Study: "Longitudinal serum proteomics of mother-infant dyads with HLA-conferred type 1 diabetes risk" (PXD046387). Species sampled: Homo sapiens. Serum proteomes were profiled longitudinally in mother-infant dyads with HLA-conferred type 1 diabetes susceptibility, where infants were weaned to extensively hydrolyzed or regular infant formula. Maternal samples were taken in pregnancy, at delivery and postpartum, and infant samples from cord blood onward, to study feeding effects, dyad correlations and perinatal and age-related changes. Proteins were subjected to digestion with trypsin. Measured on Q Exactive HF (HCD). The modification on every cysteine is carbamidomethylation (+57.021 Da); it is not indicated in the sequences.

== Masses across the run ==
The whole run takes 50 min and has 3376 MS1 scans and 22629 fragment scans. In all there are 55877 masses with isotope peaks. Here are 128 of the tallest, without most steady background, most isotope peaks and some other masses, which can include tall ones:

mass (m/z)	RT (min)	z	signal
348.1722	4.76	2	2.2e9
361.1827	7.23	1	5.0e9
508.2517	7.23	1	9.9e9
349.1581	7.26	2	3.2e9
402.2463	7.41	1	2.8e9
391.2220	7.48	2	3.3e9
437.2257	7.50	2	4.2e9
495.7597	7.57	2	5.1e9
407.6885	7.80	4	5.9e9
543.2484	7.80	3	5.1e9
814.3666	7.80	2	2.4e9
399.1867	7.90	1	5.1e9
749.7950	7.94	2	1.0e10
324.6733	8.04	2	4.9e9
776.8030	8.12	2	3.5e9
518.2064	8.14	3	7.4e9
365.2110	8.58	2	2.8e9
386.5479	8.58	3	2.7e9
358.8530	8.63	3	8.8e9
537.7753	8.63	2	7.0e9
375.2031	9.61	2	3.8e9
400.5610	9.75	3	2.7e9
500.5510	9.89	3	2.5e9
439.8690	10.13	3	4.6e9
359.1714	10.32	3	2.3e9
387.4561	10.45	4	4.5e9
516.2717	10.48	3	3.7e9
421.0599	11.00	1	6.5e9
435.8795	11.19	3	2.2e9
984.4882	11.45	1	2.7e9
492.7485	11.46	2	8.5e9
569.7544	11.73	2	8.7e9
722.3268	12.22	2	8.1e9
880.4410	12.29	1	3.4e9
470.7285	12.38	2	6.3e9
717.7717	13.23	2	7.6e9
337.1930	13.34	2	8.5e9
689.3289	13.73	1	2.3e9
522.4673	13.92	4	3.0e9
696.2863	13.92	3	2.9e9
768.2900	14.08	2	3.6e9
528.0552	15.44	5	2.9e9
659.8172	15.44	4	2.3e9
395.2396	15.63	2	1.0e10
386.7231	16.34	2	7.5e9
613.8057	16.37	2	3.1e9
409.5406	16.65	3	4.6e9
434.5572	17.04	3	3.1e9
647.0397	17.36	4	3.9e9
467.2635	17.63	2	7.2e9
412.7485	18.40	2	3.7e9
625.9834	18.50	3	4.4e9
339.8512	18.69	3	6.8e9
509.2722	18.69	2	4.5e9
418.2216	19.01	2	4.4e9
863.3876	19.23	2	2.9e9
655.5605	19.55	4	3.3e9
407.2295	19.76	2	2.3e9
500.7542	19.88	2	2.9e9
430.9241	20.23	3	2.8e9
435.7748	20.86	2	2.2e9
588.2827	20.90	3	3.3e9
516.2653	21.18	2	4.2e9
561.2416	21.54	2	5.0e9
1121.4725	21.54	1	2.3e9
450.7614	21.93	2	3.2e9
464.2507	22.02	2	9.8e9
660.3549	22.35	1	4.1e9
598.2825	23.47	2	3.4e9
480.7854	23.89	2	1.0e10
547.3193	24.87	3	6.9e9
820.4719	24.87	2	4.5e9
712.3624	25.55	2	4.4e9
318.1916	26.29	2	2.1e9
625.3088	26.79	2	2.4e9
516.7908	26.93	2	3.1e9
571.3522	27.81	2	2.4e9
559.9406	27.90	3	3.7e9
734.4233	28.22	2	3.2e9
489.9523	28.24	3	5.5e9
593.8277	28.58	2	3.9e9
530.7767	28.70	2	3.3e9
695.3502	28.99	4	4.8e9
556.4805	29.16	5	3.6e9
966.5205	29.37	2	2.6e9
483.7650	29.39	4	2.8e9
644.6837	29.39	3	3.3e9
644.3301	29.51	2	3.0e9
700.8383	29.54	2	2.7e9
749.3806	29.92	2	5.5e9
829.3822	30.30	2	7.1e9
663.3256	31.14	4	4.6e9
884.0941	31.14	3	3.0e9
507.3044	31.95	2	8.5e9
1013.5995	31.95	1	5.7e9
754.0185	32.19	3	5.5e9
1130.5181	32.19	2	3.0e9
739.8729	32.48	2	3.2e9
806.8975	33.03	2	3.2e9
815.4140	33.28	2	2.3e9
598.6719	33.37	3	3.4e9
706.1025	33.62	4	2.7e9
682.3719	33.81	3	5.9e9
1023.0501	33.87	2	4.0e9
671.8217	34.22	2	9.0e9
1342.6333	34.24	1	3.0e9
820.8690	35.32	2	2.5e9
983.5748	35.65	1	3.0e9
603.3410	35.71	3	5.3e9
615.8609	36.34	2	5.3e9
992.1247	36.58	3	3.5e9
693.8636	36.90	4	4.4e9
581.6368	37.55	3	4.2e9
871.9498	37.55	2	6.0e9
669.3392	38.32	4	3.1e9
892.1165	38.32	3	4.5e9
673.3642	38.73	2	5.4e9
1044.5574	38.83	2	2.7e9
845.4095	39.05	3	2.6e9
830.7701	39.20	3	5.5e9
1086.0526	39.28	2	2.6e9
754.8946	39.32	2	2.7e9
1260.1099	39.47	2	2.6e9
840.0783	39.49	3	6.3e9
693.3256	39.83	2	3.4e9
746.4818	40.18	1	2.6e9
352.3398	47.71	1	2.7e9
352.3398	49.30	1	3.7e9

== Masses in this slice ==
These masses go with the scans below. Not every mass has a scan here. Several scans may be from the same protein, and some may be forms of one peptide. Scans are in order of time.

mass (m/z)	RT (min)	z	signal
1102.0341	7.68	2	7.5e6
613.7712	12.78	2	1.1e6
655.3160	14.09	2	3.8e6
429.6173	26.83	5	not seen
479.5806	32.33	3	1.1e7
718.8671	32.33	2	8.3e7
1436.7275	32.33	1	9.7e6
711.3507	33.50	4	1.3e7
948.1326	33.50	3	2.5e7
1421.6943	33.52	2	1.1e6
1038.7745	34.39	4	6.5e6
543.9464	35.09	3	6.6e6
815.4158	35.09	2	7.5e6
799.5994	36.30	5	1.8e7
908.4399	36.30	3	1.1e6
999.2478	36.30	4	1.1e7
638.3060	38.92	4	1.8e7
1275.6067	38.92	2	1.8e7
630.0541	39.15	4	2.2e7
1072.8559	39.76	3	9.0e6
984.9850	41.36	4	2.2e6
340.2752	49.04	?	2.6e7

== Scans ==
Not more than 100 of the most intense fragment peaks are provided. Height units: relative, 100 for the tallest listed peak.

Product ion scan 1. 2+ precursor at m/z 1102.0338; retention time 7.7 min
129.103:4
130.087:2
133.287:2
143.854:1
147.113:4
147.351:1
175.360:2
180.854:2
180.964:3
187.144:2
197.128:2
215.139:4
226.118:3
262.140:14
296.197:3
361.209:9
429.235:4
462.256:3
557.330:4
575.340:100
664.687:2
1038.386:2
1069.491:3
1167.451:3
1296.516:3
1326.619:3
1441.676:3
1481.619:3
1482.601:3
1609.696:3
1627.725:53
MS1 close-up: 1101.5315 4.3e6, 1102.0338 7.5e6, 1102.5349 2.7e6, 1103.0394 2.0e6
Peptide: none found

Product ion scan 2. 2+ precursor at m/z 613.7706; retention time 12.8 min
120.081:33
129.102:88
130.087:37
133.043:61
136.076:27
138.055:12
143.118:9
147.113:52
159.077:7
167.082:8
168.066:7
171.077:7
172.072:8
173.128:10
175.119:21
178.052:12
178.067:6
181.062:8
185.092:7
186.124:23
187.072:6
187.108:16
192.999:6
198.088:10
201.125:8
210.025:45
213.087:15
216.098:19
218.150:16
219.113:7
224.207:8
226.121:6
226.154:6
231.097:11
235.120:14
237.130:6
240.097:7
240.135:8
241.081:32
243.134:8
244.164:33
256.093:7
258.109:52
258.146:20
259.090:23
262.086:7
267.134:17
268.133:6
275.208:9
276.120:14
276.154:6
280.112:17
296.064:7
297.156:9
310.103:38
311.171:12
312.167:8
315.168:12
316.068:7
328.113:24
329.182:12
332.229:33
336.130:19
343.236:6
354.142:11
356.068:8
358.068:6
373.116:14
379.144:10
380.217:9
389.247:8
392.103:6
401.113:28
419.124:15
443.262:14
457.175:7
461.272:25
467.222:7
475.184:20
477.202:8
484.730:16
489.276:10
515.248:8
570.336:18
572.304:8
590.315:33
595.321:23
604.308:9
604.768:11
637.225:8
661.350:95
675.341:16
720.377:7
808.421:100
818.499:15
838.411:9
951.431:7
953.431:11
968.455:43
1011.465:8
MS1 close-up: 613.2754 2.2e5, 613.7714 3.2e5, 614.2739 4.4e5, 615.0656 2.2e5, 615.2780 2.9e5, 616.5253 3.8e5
Peptide: [+27.9949]-ETCFAEEGKK [75%]; or ET[+27.9949]CFAEEGKK [10%]
These differ only in where the modification sits.
Fragments explained for the leading candidate:
imm. F: 120.081
y1-H2O: 129.102
y1-NH3: 130.087
imm. C(cam): 133.043
y1: 147.113
a2: 231.097
b2-H2O: 241.081
b2: 259.090
y2: 275.208
internal EGK-H2O: 297.156
internal EGK: 315.168
y3: 332.229
internal CFA: 379.144
b3-H2O: 401.113
b3: 419.124
y4-H2O: 443.262
y4: 461.272
internal FAEE: 477.202
y8 2+: 484.730
y5-H2O: 572.304
y5: 590.315
p-H2O 2+: 604.768
b5: 637.225
y6: 661.350
y7: 808.421
y8-NH3: 951.431
y8: 968.455

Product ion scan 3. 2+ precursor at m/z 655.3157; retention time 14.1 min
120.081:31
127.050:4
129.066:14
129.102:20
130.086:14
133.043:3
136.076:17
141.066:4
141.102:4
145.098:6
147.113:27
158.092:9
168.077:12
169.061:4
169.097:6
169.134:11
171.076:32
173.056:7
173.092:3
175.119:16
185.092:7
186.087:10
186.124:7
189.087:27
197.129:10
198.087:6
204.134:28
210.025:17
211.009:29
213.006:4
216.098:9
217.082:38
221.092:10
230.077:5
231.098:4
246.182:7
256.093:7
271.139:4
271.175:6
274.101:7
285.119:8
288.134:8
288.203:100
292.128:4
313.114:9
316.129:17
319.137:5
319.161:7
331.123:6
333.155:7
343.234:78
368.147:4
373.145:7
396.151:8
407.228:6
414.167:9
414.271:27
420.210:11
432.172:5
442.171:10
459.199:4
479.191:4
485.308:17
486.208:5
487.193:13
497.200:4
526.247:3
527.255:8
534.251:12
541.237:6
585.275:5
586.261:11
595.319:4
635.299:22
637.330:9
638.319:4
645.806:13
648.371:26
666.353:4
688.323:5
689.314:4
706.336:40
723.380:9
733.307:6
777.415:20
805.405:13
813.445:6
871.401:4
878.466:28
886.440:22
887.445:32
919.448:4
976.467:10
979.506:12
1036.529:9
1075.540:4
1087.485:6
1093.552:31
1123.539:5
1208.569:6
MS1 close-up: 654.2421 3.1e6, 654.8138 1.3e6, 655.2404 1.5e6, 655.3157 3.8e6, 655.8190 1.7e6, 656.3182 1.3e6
Peptide: not identified

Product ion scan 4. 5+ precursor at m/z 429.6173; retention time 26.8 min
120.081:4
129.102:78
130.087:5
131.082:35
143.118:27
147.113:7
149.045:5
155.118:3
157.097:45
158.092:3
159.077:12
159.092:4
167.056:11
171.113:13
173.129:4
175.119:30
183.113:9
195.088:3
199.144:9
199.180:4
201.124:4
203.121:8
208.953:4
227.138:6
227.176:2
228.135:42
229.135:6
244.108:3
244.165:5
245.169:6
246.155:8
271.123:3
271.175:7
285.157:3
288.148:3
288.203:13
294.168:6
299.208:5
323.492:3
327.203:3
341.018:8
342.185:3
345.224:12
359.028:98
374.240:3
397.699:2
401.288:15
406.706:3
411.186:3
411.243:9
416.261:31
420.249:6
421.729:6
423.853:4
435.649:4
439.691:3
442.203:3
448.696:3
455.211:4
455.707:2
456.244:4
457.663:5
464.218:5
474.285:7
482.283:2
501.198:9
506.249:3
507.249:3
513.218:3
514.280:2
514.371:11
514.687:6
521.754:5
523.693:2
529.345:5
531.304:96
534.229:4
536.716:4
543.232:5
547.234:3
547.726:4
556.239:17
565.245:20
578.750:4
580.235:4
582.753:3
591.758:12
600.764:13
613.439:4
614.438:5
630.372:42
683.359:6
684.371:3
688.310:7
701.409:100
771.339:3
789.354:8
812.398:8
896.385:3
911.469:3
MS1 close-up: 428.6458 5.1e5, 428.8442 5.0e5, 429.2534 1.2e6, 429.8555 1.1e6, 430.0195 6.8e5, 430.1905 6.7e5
Peptide: MRPSTDTITVMVENSHGLR [90%]
Peaks accounted for:
y1-NH3: 158.092
y1: 175.119
b2-NH3: 271.123
y2-NH3: 271.175
y5 2+: 285.157
b2: 288.148
y2: 288.203
y6 2+: 342.185
y3: 345.224
y7-H2O 2+: 397.699
y7 2+: 406.706
b4-NH3: 455.211
y8 2+: 456.244
y4: 482.283
y9 2+: 521.754
y6: 683.359
b6: 688.310
b7-H2O: 771.339
b7: 789.354
y7: 812.398
y8: 911.469

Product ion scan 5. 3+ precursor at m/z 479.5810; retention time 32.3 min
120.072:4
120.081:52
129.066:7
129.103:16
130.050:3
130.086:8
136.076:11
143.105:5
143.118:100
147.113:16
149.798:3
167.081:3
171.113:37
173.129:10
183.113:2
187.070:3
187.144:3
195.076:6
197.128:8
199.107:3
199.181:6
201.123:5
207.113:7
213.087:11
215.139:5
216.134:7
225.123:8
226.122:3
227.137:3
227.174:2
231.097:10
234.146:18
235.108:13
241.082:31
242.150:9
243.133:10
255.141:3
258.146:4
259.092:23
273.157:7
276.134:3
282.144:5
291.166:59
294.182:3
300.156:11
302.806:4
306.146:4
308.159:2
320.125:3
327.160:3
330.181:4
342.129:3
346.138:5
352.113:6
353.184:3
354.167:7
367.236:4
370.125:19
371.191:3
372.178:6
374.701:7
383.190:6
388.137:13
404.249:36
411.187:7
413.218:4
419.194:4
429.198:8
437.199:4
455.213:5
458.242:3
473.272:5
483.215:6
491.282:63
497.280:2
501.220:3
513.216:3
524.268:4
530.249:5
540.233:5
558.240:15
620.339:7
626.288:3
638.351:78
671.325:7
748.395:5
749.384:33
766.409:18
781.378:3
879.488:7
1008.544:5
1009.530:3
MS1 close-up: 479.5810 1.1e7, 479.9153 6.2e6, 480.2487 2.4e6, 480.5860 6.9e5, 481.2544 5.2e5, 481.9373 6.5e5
Peptide: GLEEELQFSLGSK [99%]
Peaks accounted for:
imm. F: 120.081
y1-H2O: 129.103
y1-NH3: 130.086
a2: 143.118
y1: 147.113
b2: 171.113
internal SL-CO: 173.129
internal SL-H2O: 183.113
internal SL: 201.123
internal FS-CO: 207.113
internal LE-CO: 215.139
y2-H2O: 216.134
internal LE-H2O: 225.123
internal EE-CO: 231.097
y2: 234.146
internal FS: 235.108
internal EE-H2O: 241.082
internal LQ: 242.150
internal LE: 243.133
internal SLG: 258.146
internal EE: 259.092
y3-H2O: 273.157
internal QF: 276.134
b3-H2O: 282.144
y3: 291.166
b3: 300.156
internal ELQ-H2O: 353.184
internal LEE-H2O: 354.167
internal EEE-H2O: 370.125
internal ELQ: 371.191
internal LEE: 372.178
y7-H2O 2+: 374.701
internal EEE: 388.137
y4: 404.249
b4-H2O: 411.187
b4: 429.198
y5-H2O: 473.272
y5: 491.282
internal LEEE: 501.220
a5: 530.249
b5-H2O: 540.233
b5: 558.240
y6-H2O: 620.339
y6: 638.351
b6: 671.325
y7-H2O: 748.395
y7-NH3: 749.384
y7: 766.409
b7-H2O: 781.378
y8: 879.488
y9: 1008.544

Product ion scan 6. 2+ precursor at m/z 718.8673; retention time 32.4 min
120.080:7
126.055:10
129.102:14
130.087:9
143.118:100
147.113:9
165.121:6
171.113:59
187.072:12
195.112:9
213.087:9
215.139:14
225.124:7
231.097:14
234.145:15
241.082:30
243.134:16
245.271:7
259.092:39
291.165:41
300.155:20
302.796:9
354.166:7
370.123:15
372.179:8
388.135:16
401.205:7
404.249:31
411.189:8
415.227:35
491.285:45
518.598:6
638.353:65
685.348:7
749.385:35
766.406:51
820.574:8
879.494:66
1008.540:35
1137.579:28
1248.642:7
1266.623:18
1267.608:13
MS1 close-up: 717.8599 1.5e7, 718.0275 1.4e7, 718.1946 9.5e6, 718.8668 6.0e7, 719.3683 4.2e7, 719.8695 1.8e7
The same neutral mass as scan 5, in a different charge state and at about the same time. Recurring here: scan 5's y2, y3, y4, y5, y6, y7, y8 and y9.
Peptide: GLEEELQFSLGSK [99%]
Peaks accounted for:
imm. F: 120.080
y1-H2O: 129.102
y1-NH3: 130.087
a2: 143.118
y1: 147.113
b2: 171.113
internal LE-CO: 215.139
internal LE-H2O: 225.124
internal EE-CO: 231.097
y2: 234.145
internal EE-H2O: 241.082
internal LE: 243.134
internal EE: 259.092
y3: 291.165
b3: 300.155
internal LEE-H2O: 354.166
internal EEE-H2O: 370.123
internal LEE: 372.179
internal EEE: 388.135
y4: 404.249
b4-H2O: 411.189
y5: 491.285
y6: 638.353
y7-NH3: 749.385
y7: 766.406
y8: 879.494
y9: 1008.540
y10: 1137.579
y11: 1266.623

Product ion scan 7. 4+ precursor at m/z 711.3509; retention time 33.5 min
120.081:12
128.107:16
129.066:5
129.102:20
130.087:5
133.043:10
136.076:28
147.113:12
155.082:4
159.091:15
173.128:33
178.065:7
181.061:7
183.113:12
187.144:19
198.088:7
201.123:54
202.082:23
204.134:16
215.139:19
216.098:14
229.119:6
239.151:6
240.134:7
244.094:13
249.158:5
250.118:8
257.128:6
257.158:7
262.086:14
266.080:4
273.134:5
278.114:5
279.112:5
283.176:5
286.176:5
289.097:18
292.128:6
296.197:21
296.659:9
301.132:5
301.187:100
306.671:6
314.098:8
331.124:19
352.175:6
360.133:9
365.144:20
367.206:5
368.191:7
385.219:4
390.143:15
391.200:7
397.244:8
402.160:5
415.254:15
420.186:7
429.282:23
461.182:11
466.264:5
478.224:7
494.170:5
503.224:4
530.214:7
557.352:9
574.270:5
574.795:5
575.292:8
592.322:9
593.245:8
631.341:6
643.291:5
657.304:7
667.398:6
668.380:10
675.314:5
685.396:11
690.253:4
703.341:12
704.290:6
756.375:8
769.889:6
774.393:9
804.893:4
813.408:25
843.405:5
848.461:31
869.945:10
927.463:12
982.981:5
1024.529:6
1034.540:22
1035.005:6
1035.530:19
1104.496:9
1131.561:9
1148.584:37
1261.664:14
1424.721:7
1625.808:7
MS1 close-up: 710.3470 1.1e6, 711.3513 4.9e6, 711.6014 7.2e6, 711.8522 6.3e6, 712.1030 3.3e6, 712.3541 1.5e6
Peptide: VTITCQASQDISNYLNWYQQKPGK [99%]
Peaks accounted for:
y1-H2O: 129.102
y1-NH3: 130.087
imm. C(cam): 133.043
imm. Y: 136.076
y1: 147.113
internal PG: 155.082
imm. W: 159.091
a2: 173.128
b2-H2O: 183.113
internal TI-CO: 187.144
internal SQ-H2O: 198.088
b2: 201.123
internal SN: 202.082
y2: 204.134
internal TI: 215.139
internal SQ: 216.098
internal DI: 229.119
internal QD: 244.094
internal NY-CO: 250.118
internal QK: 257.158
internal TC: 262.086
internal NW-CO: 273.134
internal NY: 278.114
y3-H2O: 283.176
internal CQ: 289.097
internal YQ: 292.128
b3-H2O: 296.197
internal NW: 301.132
y3: 301.187
internal SQD: 331.124
internal CQA: 360.133
internal SNY: 365.144
internal QQK: 385.219
internal TCQ: 390.143
internal NYL: 391.200
b4-H2O: 397.244
internal ASQD: 402.160
b4: 415.254
internal YQQ: 420.186
y4: 429.282
internal TCQA: 461.182
internal ITCQ: 503.224
y9 2+: 574.795
y10 2+: 631.341
y6: 685.396
b6: 703.341
b7-H2O: 756.375
y12 2+: 769.889
y13-NH3 2+: 804.893
y13 2+: 813.408
b8-H2O: 843.405
y7: 848.461
y14 2+: 869.945
y15 2+: 927.463
y16-NH3 2+: 982.981
y8: 1034.540
y17 2+: 1035.005
b10: 1104.496
y9-NH3: 1131.561
y9: 1148.584
y10: 1261.664
y11: 1424.721
y13: 1625.808

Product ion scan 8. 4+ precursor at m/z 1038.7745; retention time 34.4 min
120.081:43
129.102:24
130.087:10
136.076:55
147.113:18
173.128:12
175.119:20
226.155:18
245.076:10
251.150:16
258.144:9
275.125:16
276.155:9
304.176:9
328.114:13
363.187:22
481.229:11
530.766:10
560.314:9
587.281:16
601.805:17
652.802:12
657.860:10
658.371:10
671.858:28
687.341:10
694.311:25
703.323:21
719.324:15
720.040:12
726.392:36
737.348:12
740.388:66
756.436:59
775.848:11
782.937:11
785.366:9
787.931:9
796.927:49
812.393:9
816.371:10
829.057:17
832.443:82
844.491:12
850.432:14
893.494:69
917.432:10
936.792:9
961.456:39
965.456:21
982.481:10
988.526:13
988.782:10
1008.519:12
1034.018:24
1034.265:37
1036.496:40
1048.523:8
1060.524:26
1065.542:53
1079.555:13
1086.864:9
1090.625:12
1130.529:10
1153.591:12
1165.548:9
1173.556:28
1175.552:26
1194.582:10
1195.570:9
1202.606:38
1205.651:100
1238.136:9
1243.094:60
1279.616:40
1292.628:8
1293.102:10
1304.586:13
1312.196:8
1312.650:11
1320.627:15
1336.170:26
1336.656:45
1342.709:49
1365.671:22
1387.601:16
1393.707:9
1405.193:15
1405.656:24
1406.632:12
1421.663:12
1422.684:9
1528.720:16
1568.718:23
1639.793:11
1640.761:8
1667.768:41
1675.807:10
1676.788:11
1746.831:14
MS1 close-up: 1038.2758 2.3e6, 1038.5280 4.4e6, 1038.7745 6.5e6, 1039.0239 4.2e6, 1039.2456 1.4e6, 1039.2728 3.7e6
Peptide: RTLTSVSVFVDHHLAPSFYFVAFYYHGDHPVANSLR isolated at M+2 [99%]
Peaks accounted for:
imm. F: 120.081
imm. Y: 136.076
y1: 175.119
internal HL: 251.150
internal HH: 275.125
y5: 560.314
y11 2+: 601.805
b12 2+: 671.858
b19 3+: 720.040
b13 2+: 740.388
y7: 756.436
b14-H2O 2+: 787.931
b14 2+: 796.927
b15 2+: 832.443
b8: 844.491
y8: 893.494
y24 3+: 936.792
y25 3+: 982.481
y9: 1008.519
p-NH3 4+: 1034.018
p-NH3 4+ isotope: 1034.265
y10-NH3: 1048.523
y10: 1065.542
b19 2+: 1079.555
b10: 1090.625
y20 2+: 1195.570
y11: 1202.606
b11: 1205.651
b22 2+: 1238.136
y22 2+: 1279.616
b12: 1342.709
y12: 1365.671
y13: 1528.720
y14: 1675.807
y15: 1746.831

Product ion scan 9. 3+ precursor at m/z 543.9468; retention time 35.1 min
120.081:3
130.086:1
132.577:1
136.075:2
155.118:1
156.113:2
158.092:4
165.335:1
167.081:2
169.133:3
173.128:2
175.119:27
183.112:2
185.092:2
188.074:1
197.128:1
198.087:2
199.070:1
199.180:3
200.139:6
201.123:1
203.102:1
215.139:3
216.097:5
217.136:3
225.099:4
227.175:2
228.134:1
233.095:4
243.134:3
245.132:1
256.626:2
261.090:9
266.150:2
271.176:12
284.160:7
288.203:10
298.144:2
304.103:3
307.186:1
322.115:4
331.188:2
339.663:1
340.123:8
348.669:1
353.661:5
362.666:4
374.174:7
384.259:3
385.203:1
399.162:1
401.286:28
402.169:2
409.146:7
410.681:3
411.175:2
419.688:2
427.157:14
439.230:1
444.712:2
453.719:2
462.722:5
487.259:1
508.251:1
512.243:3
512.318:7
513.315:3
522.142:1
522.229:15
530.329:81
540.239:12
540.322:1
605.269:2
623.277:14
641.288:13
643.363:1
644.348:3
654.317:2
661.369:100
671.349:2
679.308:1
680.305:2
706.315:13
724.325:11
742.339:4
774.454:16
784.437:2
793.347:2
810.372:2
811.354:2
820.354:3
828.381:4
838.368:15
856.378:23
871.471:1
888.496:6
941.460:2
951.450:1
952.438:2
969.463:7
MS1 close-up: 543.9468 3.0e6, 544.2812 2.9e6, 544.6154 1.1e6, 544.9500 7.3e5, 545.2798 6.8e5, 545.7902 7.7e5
Peptide: DSHSLTTNIMEILR [99%]
Peaks accounted for:
y1-NH3: 158.092
internal SL-CO: 173.128
y1: 175.119
internal SL-H2O: 183.112
internal TT-H2O: 185.092
internal LT-H2O: 197.128
internal TN-H2O: 198.087
internal IL-CO: 199.180
internal NI-CO: 200.139
internal SL: 201.123
internal TT: 203.102
internal LT: 215.139
internal TN: 216.097
internal IM-CO: 217.136
internal SH: 225.099
internal IL: 227.175
internal NI: 228.134
internal ME-CO: 233.095
internal EI: 243.134
internal IM: 245.132
internal ME: 261.090
y2-NH3: 271.176
y2: 288.203
b3-H2O: 322.115
y5 2+: 331.188
b3: 340.123
b7-H2O 2+: 362.666
internal IME: 374.174
y3-NH3: 384.259
a4: 399.162
y3: 401.286
b4-H2O: 409.146
b8-H2O 2+: 419.688
b4: 427.157
internal HSLT: 439.230
internal IMEI: 487.259
a5: 512.243
y4-H2O: 512.318
b5-H2O: 522.229
y4: 530.329
b5: 540.239
b6-H2O: 623.277
b6: 641.288
y5-H2O: 643.363
y5-NH3: 644.348
y5: 661.369
b7-H2O: 724.325
b7: 742.339
y6: 774.454
a8: 828.381
b8-H2O: 838.368
b8: 856.378
y7-NH3: 871.471
y7: 888.496
b9-H2O: 951.450
b9-NH3: 952.438
b9: 969.463

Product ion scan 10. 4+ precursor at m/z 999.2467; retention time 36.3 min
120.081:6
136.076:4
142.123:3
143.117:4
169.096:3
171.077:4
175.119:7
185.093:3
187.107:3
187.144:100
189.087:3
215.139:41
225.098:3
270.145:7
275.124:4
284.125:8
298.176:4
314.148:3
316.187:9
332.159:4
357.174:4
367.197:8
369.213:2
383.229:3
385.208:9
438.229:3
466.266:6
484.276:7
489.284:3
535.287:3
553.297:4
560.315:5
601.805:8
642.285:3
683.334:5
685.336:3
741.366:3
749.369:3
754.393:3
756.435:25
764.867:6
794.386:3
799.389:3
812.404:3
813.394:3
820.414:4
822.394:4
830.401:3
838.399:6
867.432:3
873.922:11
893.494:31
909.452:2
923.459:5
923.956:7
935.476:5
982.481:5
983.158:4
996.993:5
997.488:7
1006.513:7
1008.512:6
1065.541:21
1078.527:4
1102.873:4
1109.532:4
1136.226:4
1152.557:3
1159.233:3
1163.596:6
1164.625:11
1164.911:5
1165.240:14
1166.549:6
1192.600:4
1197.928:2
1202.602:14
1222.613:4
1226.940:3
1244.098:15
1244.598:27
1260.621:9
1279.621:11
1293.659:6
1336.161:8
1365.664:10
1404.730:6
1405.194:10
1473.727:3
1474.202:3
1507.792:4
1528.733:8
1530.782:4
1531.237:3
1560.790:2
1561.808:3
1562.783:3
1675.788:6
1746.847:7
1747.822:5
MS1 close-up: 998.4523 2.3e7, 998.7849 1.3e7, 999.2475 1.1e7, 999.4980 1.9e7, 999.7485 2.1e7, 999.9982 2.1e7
Peptide: TLTSVSVFVDHHLAPSFYFVAFYYHGDHPVANSLR [99%]
Peaks accounted for:
imm. F: 120.081
imm. Y: 136.076
internal AP: 169.096
internal TS-H2O: 171.077
y1: 175.119
internal PS: 185.093
internal SV: 187.107
a2: 187.144
internal TS: 189.087
b2: 215.139
internal HH: 275.124
b3-H2O: 298.176
internal PSF-H2O: 314.148
b3: 316.187
internal PSF: 332.159
internal LAPS: 369.213
b4-H2O: 385.208
b5-H2O: 484.276
y4: 489.284
y5: 560.315
y11 2+: 601.805
y12 2+: 683.334
internal PSFYFV: 741.366
b14 2+: 754.393
y7: 756.435
y13 2+: 764.867
y14 2+: 838.399
y15 2+: 873.922
y8: 893.494
y16 2+: 923.459
y16 2+ isotope: 923.956
y25 3+: 982.481
y17 2+: 996.993
y17 2+ isotope: 997.488
y9: 1008.512
y10: 1065.541
y18 2+: 1078.527
y28 3+: 1102.873
y30 3+: 1164.911
y30 3+ isotope: 1165.240
y31 3+: 1197.928
y11: 1202.602
y32 3+: 1226.940
y21 2+: 1244.098
y21 2+ isotope: 1244.598
y33 3+: 1260.621
y22 2+: 1279.621
y23 2+: 1336.161
y12: 1365.664
b14: 1507.792
y13: 1528.733
y14: 1675.788
y15: 1746.847

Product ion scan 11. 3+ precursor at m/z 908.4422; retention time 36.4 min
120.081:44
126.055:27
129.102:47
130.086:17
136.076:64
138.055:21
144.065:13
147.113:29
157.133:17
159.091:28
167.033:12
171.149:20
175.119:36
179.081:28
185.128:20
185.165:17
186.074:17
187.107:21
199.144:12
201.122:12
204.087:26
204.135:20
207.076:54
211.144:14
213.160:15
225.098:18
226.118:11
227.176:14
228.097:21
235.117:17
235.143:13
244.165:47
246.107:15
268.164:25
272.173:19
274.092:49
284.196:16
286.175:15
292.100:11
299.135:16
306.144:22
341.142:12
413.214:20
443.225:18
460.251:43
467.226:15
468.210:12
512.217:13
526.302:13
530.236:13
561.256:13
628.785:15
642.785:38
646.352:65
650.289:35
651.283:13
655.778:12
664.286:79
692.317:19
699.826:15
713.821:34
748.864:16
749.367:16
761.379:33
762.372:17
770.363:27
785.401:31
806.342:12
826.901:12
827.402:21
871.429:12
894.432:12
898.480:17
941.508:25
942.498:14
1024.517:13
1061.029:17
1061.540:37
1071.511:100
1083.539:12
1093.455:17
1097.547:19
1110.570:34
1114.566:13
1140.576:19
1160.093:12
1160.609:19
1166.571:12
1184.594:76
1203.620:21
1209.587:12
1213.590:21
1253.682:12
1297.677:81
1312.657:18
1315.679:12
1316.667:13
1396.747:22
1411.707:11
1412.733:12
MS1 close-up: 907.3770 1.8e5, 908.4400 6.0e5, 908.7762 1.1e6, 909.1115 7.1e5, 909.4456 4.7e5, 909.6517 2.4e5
Peptide: [+43.0058]-YVSHFETEGPHVLLYFDSVPTSR [90%]
Peaks accounted for:
imm. F: 120.081
imm. Y: 136.076
y1: 175.119
a1: 179.081
b1: 207.076
b2: 306.144
y4-NH3: 443.225
y4: 460.251
b4: 530.236
y6: 646.352
b11 2+: 664.286
b12 2+: 713.821
y7: 761.379
b13 2+: 770.363
b6: 806.342
b14 2+: 826.901
b14 2+ isotope: 827.402
y9: 1071.511
b9: 1093.455
y19 2+: 1097.547
y10-H2O: 1166.571
y10: 1184.594
y21 2+: 1209.587
y11: 1297.677
y12: 1396.747

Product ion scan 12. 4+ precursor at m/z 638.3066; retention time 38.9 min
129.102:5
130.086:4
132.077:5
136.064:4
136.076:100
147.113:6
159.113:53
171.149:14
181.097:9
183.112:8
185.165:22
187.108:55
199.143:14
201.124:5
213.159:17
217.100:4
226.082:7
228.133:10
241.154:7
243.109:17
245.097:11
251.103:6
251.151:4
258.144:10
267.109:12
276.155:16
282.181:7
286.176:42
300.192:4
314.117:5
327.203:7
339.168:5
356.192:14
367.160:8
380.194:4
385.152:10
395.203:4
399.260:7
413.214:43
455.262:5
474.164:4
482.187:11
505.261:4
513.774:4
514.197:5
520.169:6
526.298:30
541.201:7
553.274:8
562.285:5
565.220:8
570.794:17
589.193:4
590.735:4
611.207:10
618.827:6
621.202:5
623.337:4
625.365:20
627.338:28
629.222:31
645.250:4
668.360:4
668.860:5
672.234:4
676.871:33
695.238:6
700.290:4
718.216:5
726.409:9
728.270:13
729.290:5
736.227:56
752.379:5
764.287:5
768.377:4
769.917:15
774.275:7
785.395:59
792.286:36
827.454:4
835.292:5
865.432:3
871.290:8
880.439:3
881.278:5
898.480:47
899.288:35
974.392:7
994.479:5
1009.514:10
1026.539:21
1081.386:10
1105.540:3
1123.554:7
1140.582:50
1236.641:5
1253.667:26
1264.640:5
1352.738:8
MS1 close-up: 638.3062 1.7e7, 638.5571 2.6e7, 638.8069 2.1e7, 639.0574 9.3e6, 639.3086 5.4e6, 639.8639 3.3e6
Peptide: M[+15.9949]P[+15.9949]CAEDYLSVVLNQLCVLHEK [55%]
Peaks accounted for:
y1-H2O: 129.102
y1-NH3: 130.086
imm. Y: 136.076
y1: 147.113
internal SV-CO: 159.113
internal VV-CO: 171.149
internal LS-H2O: 183.112
internal VL-CO: 185.165
internal SV: 187.108
internal VV: 199.143
internal LS: 201.124
internal VL: 213.159
internal LN: 228.133
internal NQ: 243.109
internal LH: 251.151
y2-H2O: 258.144
internal HE: 267.109
y2: 276.155
internal LSV-H2O: 282.181
internal SVV: 286.176
internal LSV: 300.192
internal VLN: 327.203
internal LNQ: 356.192
internal LHE: 380.194
y3-H2O: 395.203
internal LSVV: 399.260
y3: 413.214
internal VLNQ: 455.262
internal P[+15.9949]CAE: 474.164
y8-NH3 2+: 505.261
y8 2+: 513.774
y4: 526.298
y9-NH3 2+: 562.285
y9 2+: 570.794
internal P[+15.9949]CAED: 589.193
y10-NH3 2+: 618.827
b5: 621.202
y5: 625.365
y10 2+: 627.338
y11-NH3 2+: 668.360
y11-NH3 2+ isotope: 668.860
b6-CH4SO: 672.234
y11 2+: 676.871
b6-H2O: 718.216
y12 2+: 726.409
b6: 736.227
y6-NH3: 768.377
y13 2+: 769.917
y6: 785.395
b7-CH4SO: 835.292
a7: 871.290
b7-H2O: 881.278
y7: 898.480
b7: 899.288
y8-NH3: 1009.514
y8: 1026.539
b9-H2O: 1081.386
y9-NH3: 1123.554
y9: 1140.582
y10-NH3: 1236.641
y10: 1253.667
y11: 1352.738

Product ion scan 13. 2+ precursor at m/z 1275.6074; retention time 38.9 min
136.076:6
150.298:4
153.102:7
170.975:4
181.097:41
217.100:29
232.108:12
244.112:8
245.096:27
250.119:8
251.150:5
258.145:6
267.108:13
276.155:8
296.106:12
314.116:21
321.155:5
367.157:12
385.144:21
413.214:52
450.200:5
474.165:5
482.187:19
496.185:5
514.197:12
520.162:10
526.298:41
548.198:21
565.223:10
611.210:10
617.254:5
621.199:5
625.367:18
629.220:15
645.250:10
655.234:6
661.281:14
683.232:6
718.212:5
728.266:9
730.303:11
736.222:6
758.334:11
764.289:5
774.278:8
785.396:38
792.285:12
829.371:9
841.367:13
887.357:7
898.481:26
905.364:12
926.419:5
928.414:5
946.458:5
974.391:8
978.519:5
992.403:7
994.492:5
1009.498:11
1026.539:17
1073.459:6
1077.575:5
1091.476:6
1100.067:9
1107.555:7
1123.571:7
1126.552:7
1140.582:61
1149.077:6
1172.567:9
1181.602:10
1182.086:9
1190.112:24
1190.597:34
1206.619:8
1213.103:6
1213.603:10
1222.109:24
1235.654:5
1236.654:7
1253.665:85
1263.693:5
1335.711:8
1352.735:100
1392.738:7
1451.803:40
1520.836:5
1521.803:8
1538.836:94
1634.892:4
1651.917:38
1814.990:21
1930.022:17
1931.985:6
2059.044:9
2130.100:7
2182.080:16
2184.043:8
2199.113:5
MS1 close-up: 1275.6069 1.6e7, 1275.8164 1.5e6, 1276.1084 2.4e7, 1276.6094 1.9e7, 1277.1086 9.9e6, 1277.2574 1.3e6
Peptide: M[+15.9949]P[+15.9949]CAEDYLSVVLNQLCVLHEK [55%]
Peaks accounted for:
imm. Y: 136.076
internal LH: 251.150
y2-H2O: 258.145
internal HE: 267.108
y2: 276.155
y3: 413.214
internal P[+15.9949]CAE: 474.165
y4: 526.298
b5: 621.199
y5: 625.367
b6-H2O: 718.212
b6: 736.222
y6: 785.396
y7: 898.481
y8: 1026.539
y9: 1140.582
y10-H2O: 1235.654
y10-H2O isotope: 1236.654
y10: 1253.665
y11-NH3: 1335.711
y11: 1352.735
y12: 1451.803
y13-H2O: 1520.836
y13-NH3: 1521.803
y13: 1538.836
y14-NH3: 1634.892
y14: 1651.917
y15: 1814.990
y16: 1930.022
y17: 2059.044
y18: 2130.100

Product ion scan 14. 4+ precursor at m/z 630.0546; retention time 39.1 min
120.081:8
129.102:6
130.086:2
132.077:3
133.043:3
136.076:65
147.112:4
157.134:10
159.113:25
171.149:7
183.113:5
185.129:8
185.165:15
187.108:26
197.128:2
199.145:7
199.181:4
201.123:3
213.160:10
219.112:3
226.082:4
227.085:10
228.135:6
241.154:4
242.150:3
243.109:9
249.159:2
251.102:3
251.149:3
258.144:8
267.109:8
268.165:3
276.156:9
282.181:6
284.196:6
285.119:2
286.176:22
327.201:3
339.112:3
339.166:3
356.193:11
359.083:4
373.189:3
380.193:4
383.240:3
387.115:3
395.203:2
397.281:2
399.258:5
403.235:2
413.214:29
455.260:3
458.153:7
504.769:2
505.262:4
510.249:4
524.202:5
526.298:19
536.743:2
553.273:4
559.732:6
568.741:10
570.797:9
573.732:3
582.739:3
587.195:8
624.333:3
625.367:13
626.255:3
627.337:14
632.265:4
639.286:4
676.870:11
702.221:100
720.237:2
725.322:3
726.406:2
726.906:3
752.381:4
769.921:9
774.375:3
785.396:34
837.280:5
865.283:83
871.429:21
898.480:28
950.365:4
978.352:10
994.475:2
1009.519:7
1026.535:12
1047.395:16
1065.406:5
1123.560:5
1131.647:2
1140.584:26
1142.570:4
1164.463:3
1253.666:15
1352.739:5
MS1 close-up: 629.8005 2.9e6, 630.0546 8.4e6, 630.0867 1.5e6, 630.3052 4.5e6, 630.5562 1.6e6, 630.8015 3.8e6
Peptide: no peptide assigned

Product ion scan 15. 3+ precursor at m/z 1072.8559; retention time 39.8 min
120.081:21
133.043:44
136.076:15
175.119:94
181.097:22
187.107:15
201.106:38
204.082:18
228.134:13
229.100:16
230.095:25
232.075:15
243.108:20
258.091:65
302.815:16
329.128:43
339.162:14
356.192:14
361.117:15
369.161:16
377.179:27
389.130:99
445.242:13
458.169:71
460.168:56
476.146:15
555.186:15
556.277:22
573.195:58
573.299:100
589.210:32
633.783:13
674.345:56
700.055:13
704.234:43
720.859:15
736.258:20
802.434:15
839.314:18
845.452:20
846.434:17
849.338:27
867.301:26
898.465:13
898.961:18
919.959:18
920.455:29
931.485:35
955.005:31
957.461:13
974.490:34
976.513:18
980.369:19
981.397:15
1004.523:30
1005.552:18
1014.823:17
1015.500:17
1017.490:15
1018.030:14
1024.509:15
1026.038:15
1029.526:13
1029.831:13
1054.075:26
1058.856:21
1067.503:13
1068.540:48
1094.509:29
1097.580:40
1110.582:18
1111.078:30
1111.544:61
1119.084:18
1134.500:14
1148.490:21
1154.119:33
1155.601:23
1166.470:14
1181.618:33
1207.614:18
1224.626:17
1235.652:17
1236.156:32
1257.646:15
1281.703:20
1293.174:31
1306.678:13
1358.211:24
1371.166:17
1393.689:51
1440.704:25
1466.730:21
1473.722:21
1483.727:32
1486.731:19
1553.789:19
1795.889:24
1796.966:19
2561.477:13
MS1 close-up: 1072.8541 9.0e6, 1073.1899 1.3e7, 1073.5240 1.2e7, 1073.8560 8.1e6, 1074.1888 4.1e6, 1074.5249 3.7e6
Peptide: unassigned

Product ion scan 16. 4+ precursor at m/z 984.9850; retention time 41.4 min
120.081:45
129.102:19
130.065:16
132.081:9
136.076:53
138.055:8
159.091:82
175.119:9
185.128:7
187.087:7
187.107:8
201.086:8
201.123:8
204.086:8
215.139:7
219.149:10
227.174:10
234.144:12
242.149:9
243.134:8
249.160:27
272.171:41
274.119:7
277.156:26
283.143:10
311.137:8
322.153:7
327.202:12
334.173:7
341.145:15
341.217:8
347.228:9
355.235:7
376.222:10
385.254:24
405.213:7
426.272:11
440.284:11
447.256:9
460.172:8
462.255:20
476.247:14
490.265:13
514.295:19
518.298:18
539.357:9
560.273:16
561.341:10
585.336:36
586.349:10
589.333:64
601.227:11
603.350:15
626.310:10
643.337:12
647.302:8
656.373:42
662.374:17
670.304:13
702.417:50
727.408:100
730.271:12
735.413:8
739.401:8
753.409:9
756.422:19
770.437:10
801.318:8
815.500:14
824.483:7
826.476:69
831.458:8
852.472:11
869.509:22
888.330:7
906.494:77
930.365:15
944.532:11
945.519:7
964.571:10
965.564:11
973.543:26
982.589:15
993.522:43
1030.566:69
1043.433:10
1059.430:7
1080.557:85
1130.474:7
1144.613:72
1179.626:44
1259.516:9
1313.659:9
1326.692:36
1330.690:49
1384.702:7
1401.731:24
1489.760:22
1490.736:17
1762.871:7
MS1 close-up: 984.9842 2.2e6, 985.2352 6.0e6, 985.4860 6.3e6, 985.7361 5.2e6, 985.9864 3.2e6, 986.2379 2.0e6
Peptide: LYVAAAIIESPGGEMEEAELTSWYFVSSPFSLDLSK [99%]
Peaks accounted for:
imm. F: 120.081
y1-H2O: 129.102
imm. Y: 136.076
imm. W: 159.091
y2: 234.144
internal VAA: 242.149
a2: 249.160
b2: 277.156
internal AAAI: 327.202
internal YVA: 334.173
internal PGGE: 341.145
y3: 347.228
b3: 376.222
internal YVAA: 405.213
b4: 447.256
y4: 462.255
b5: 518.298
internal PFSLD: 560.273
a6: 561.341
b6: 589.333
internal PGGEME: 601.227
y6: 662.374
b7: 702.417
b8: 815.500
y8: 906.494
y9: 993.522
y10: 1080.557
y11: 1179.626
y12: 1326.692
y13: 1489.760
y15: 1762.871

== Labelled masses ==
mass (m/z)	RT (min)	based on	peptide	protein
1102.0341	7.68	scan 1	no label	-
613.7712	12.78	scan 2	[+27.9949]-ETCFAEEGKK (site uncertain)	ALB
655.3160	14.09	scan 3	no label	-
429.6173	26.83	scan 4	MRPSTDTITVMVENSHGLR	C4B (or a close relative)
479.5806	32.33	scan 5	GLEEELQFSLGSK	C4B (or a close relative)
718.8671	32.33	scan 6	GLEEELQFSLGSK	C4B (or a close relative)
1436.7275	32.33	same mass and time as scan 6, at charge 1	GLEEELQFSLGSK	C4B (or a close relative)
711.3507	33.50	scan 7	VTITCQASQDISNYLNWYQQKPGK	IGKV1-33
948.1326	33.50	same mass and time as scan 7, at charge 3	VTITCQASQDISNYLNWYQQKPGK	IGKV1-33
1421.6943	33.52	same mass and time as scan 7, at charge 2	VTITCQASQDISNYLNWYQQKPGK	IGKV1-33
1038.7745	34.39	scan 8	RTLTSVSVFVDHHLAPSFYFVAFYYHGDHPVANSLR isolated at M+2	C4B (or a close relative)
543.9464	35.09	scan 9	DSHSLTTNIMEILR	FGA
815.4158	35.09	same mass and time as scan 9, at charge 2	DSHSLTTNIMEILR	FGA
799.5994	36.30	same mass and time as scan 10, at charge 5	TLTSVSVFVDHHLAPSFYFVAFYYHGDHPVANSLR	C4B (or a close relative)
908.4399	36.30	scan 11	[+43.0058]-YVSHFETEGPHVLLYFDSVPTSR	C4B (or a close relative)
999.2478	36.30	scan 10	TLTSVSVFVDHHLAPSFYFVAFYYHGDHPVANSLR	C4B (or a close relative)
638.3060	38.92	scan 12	M[+15.9949]P[+15.9949]CAEDYLSVVLNQLCVLHEK (uncertain)	ALB, if the peptide is right
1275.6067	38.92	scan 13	M[+15.9949]P[+15.9949]CAEDYLSVVLNQLCVLHEK (uncertain)	ALB, if the peptide is right
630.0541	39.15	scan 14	no label	-
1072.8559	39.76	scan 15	no label	-
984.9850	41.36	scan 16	LYVAAAIIESPGGEMEEAELTSWYFVSSPFSLDLSK	C4B (or a close relative)
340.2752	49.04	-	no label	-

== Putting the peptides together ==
- Scans 4, 5, 6, 8, 10, 11 and 16: 6 peptides of Complement C4-B (C4B, P0C0L5). These scans cover residues 167-185, 338-373, 524-559, 1353-1365 and 1511-1533 of its 1744 residues. Each could also come from a close relative.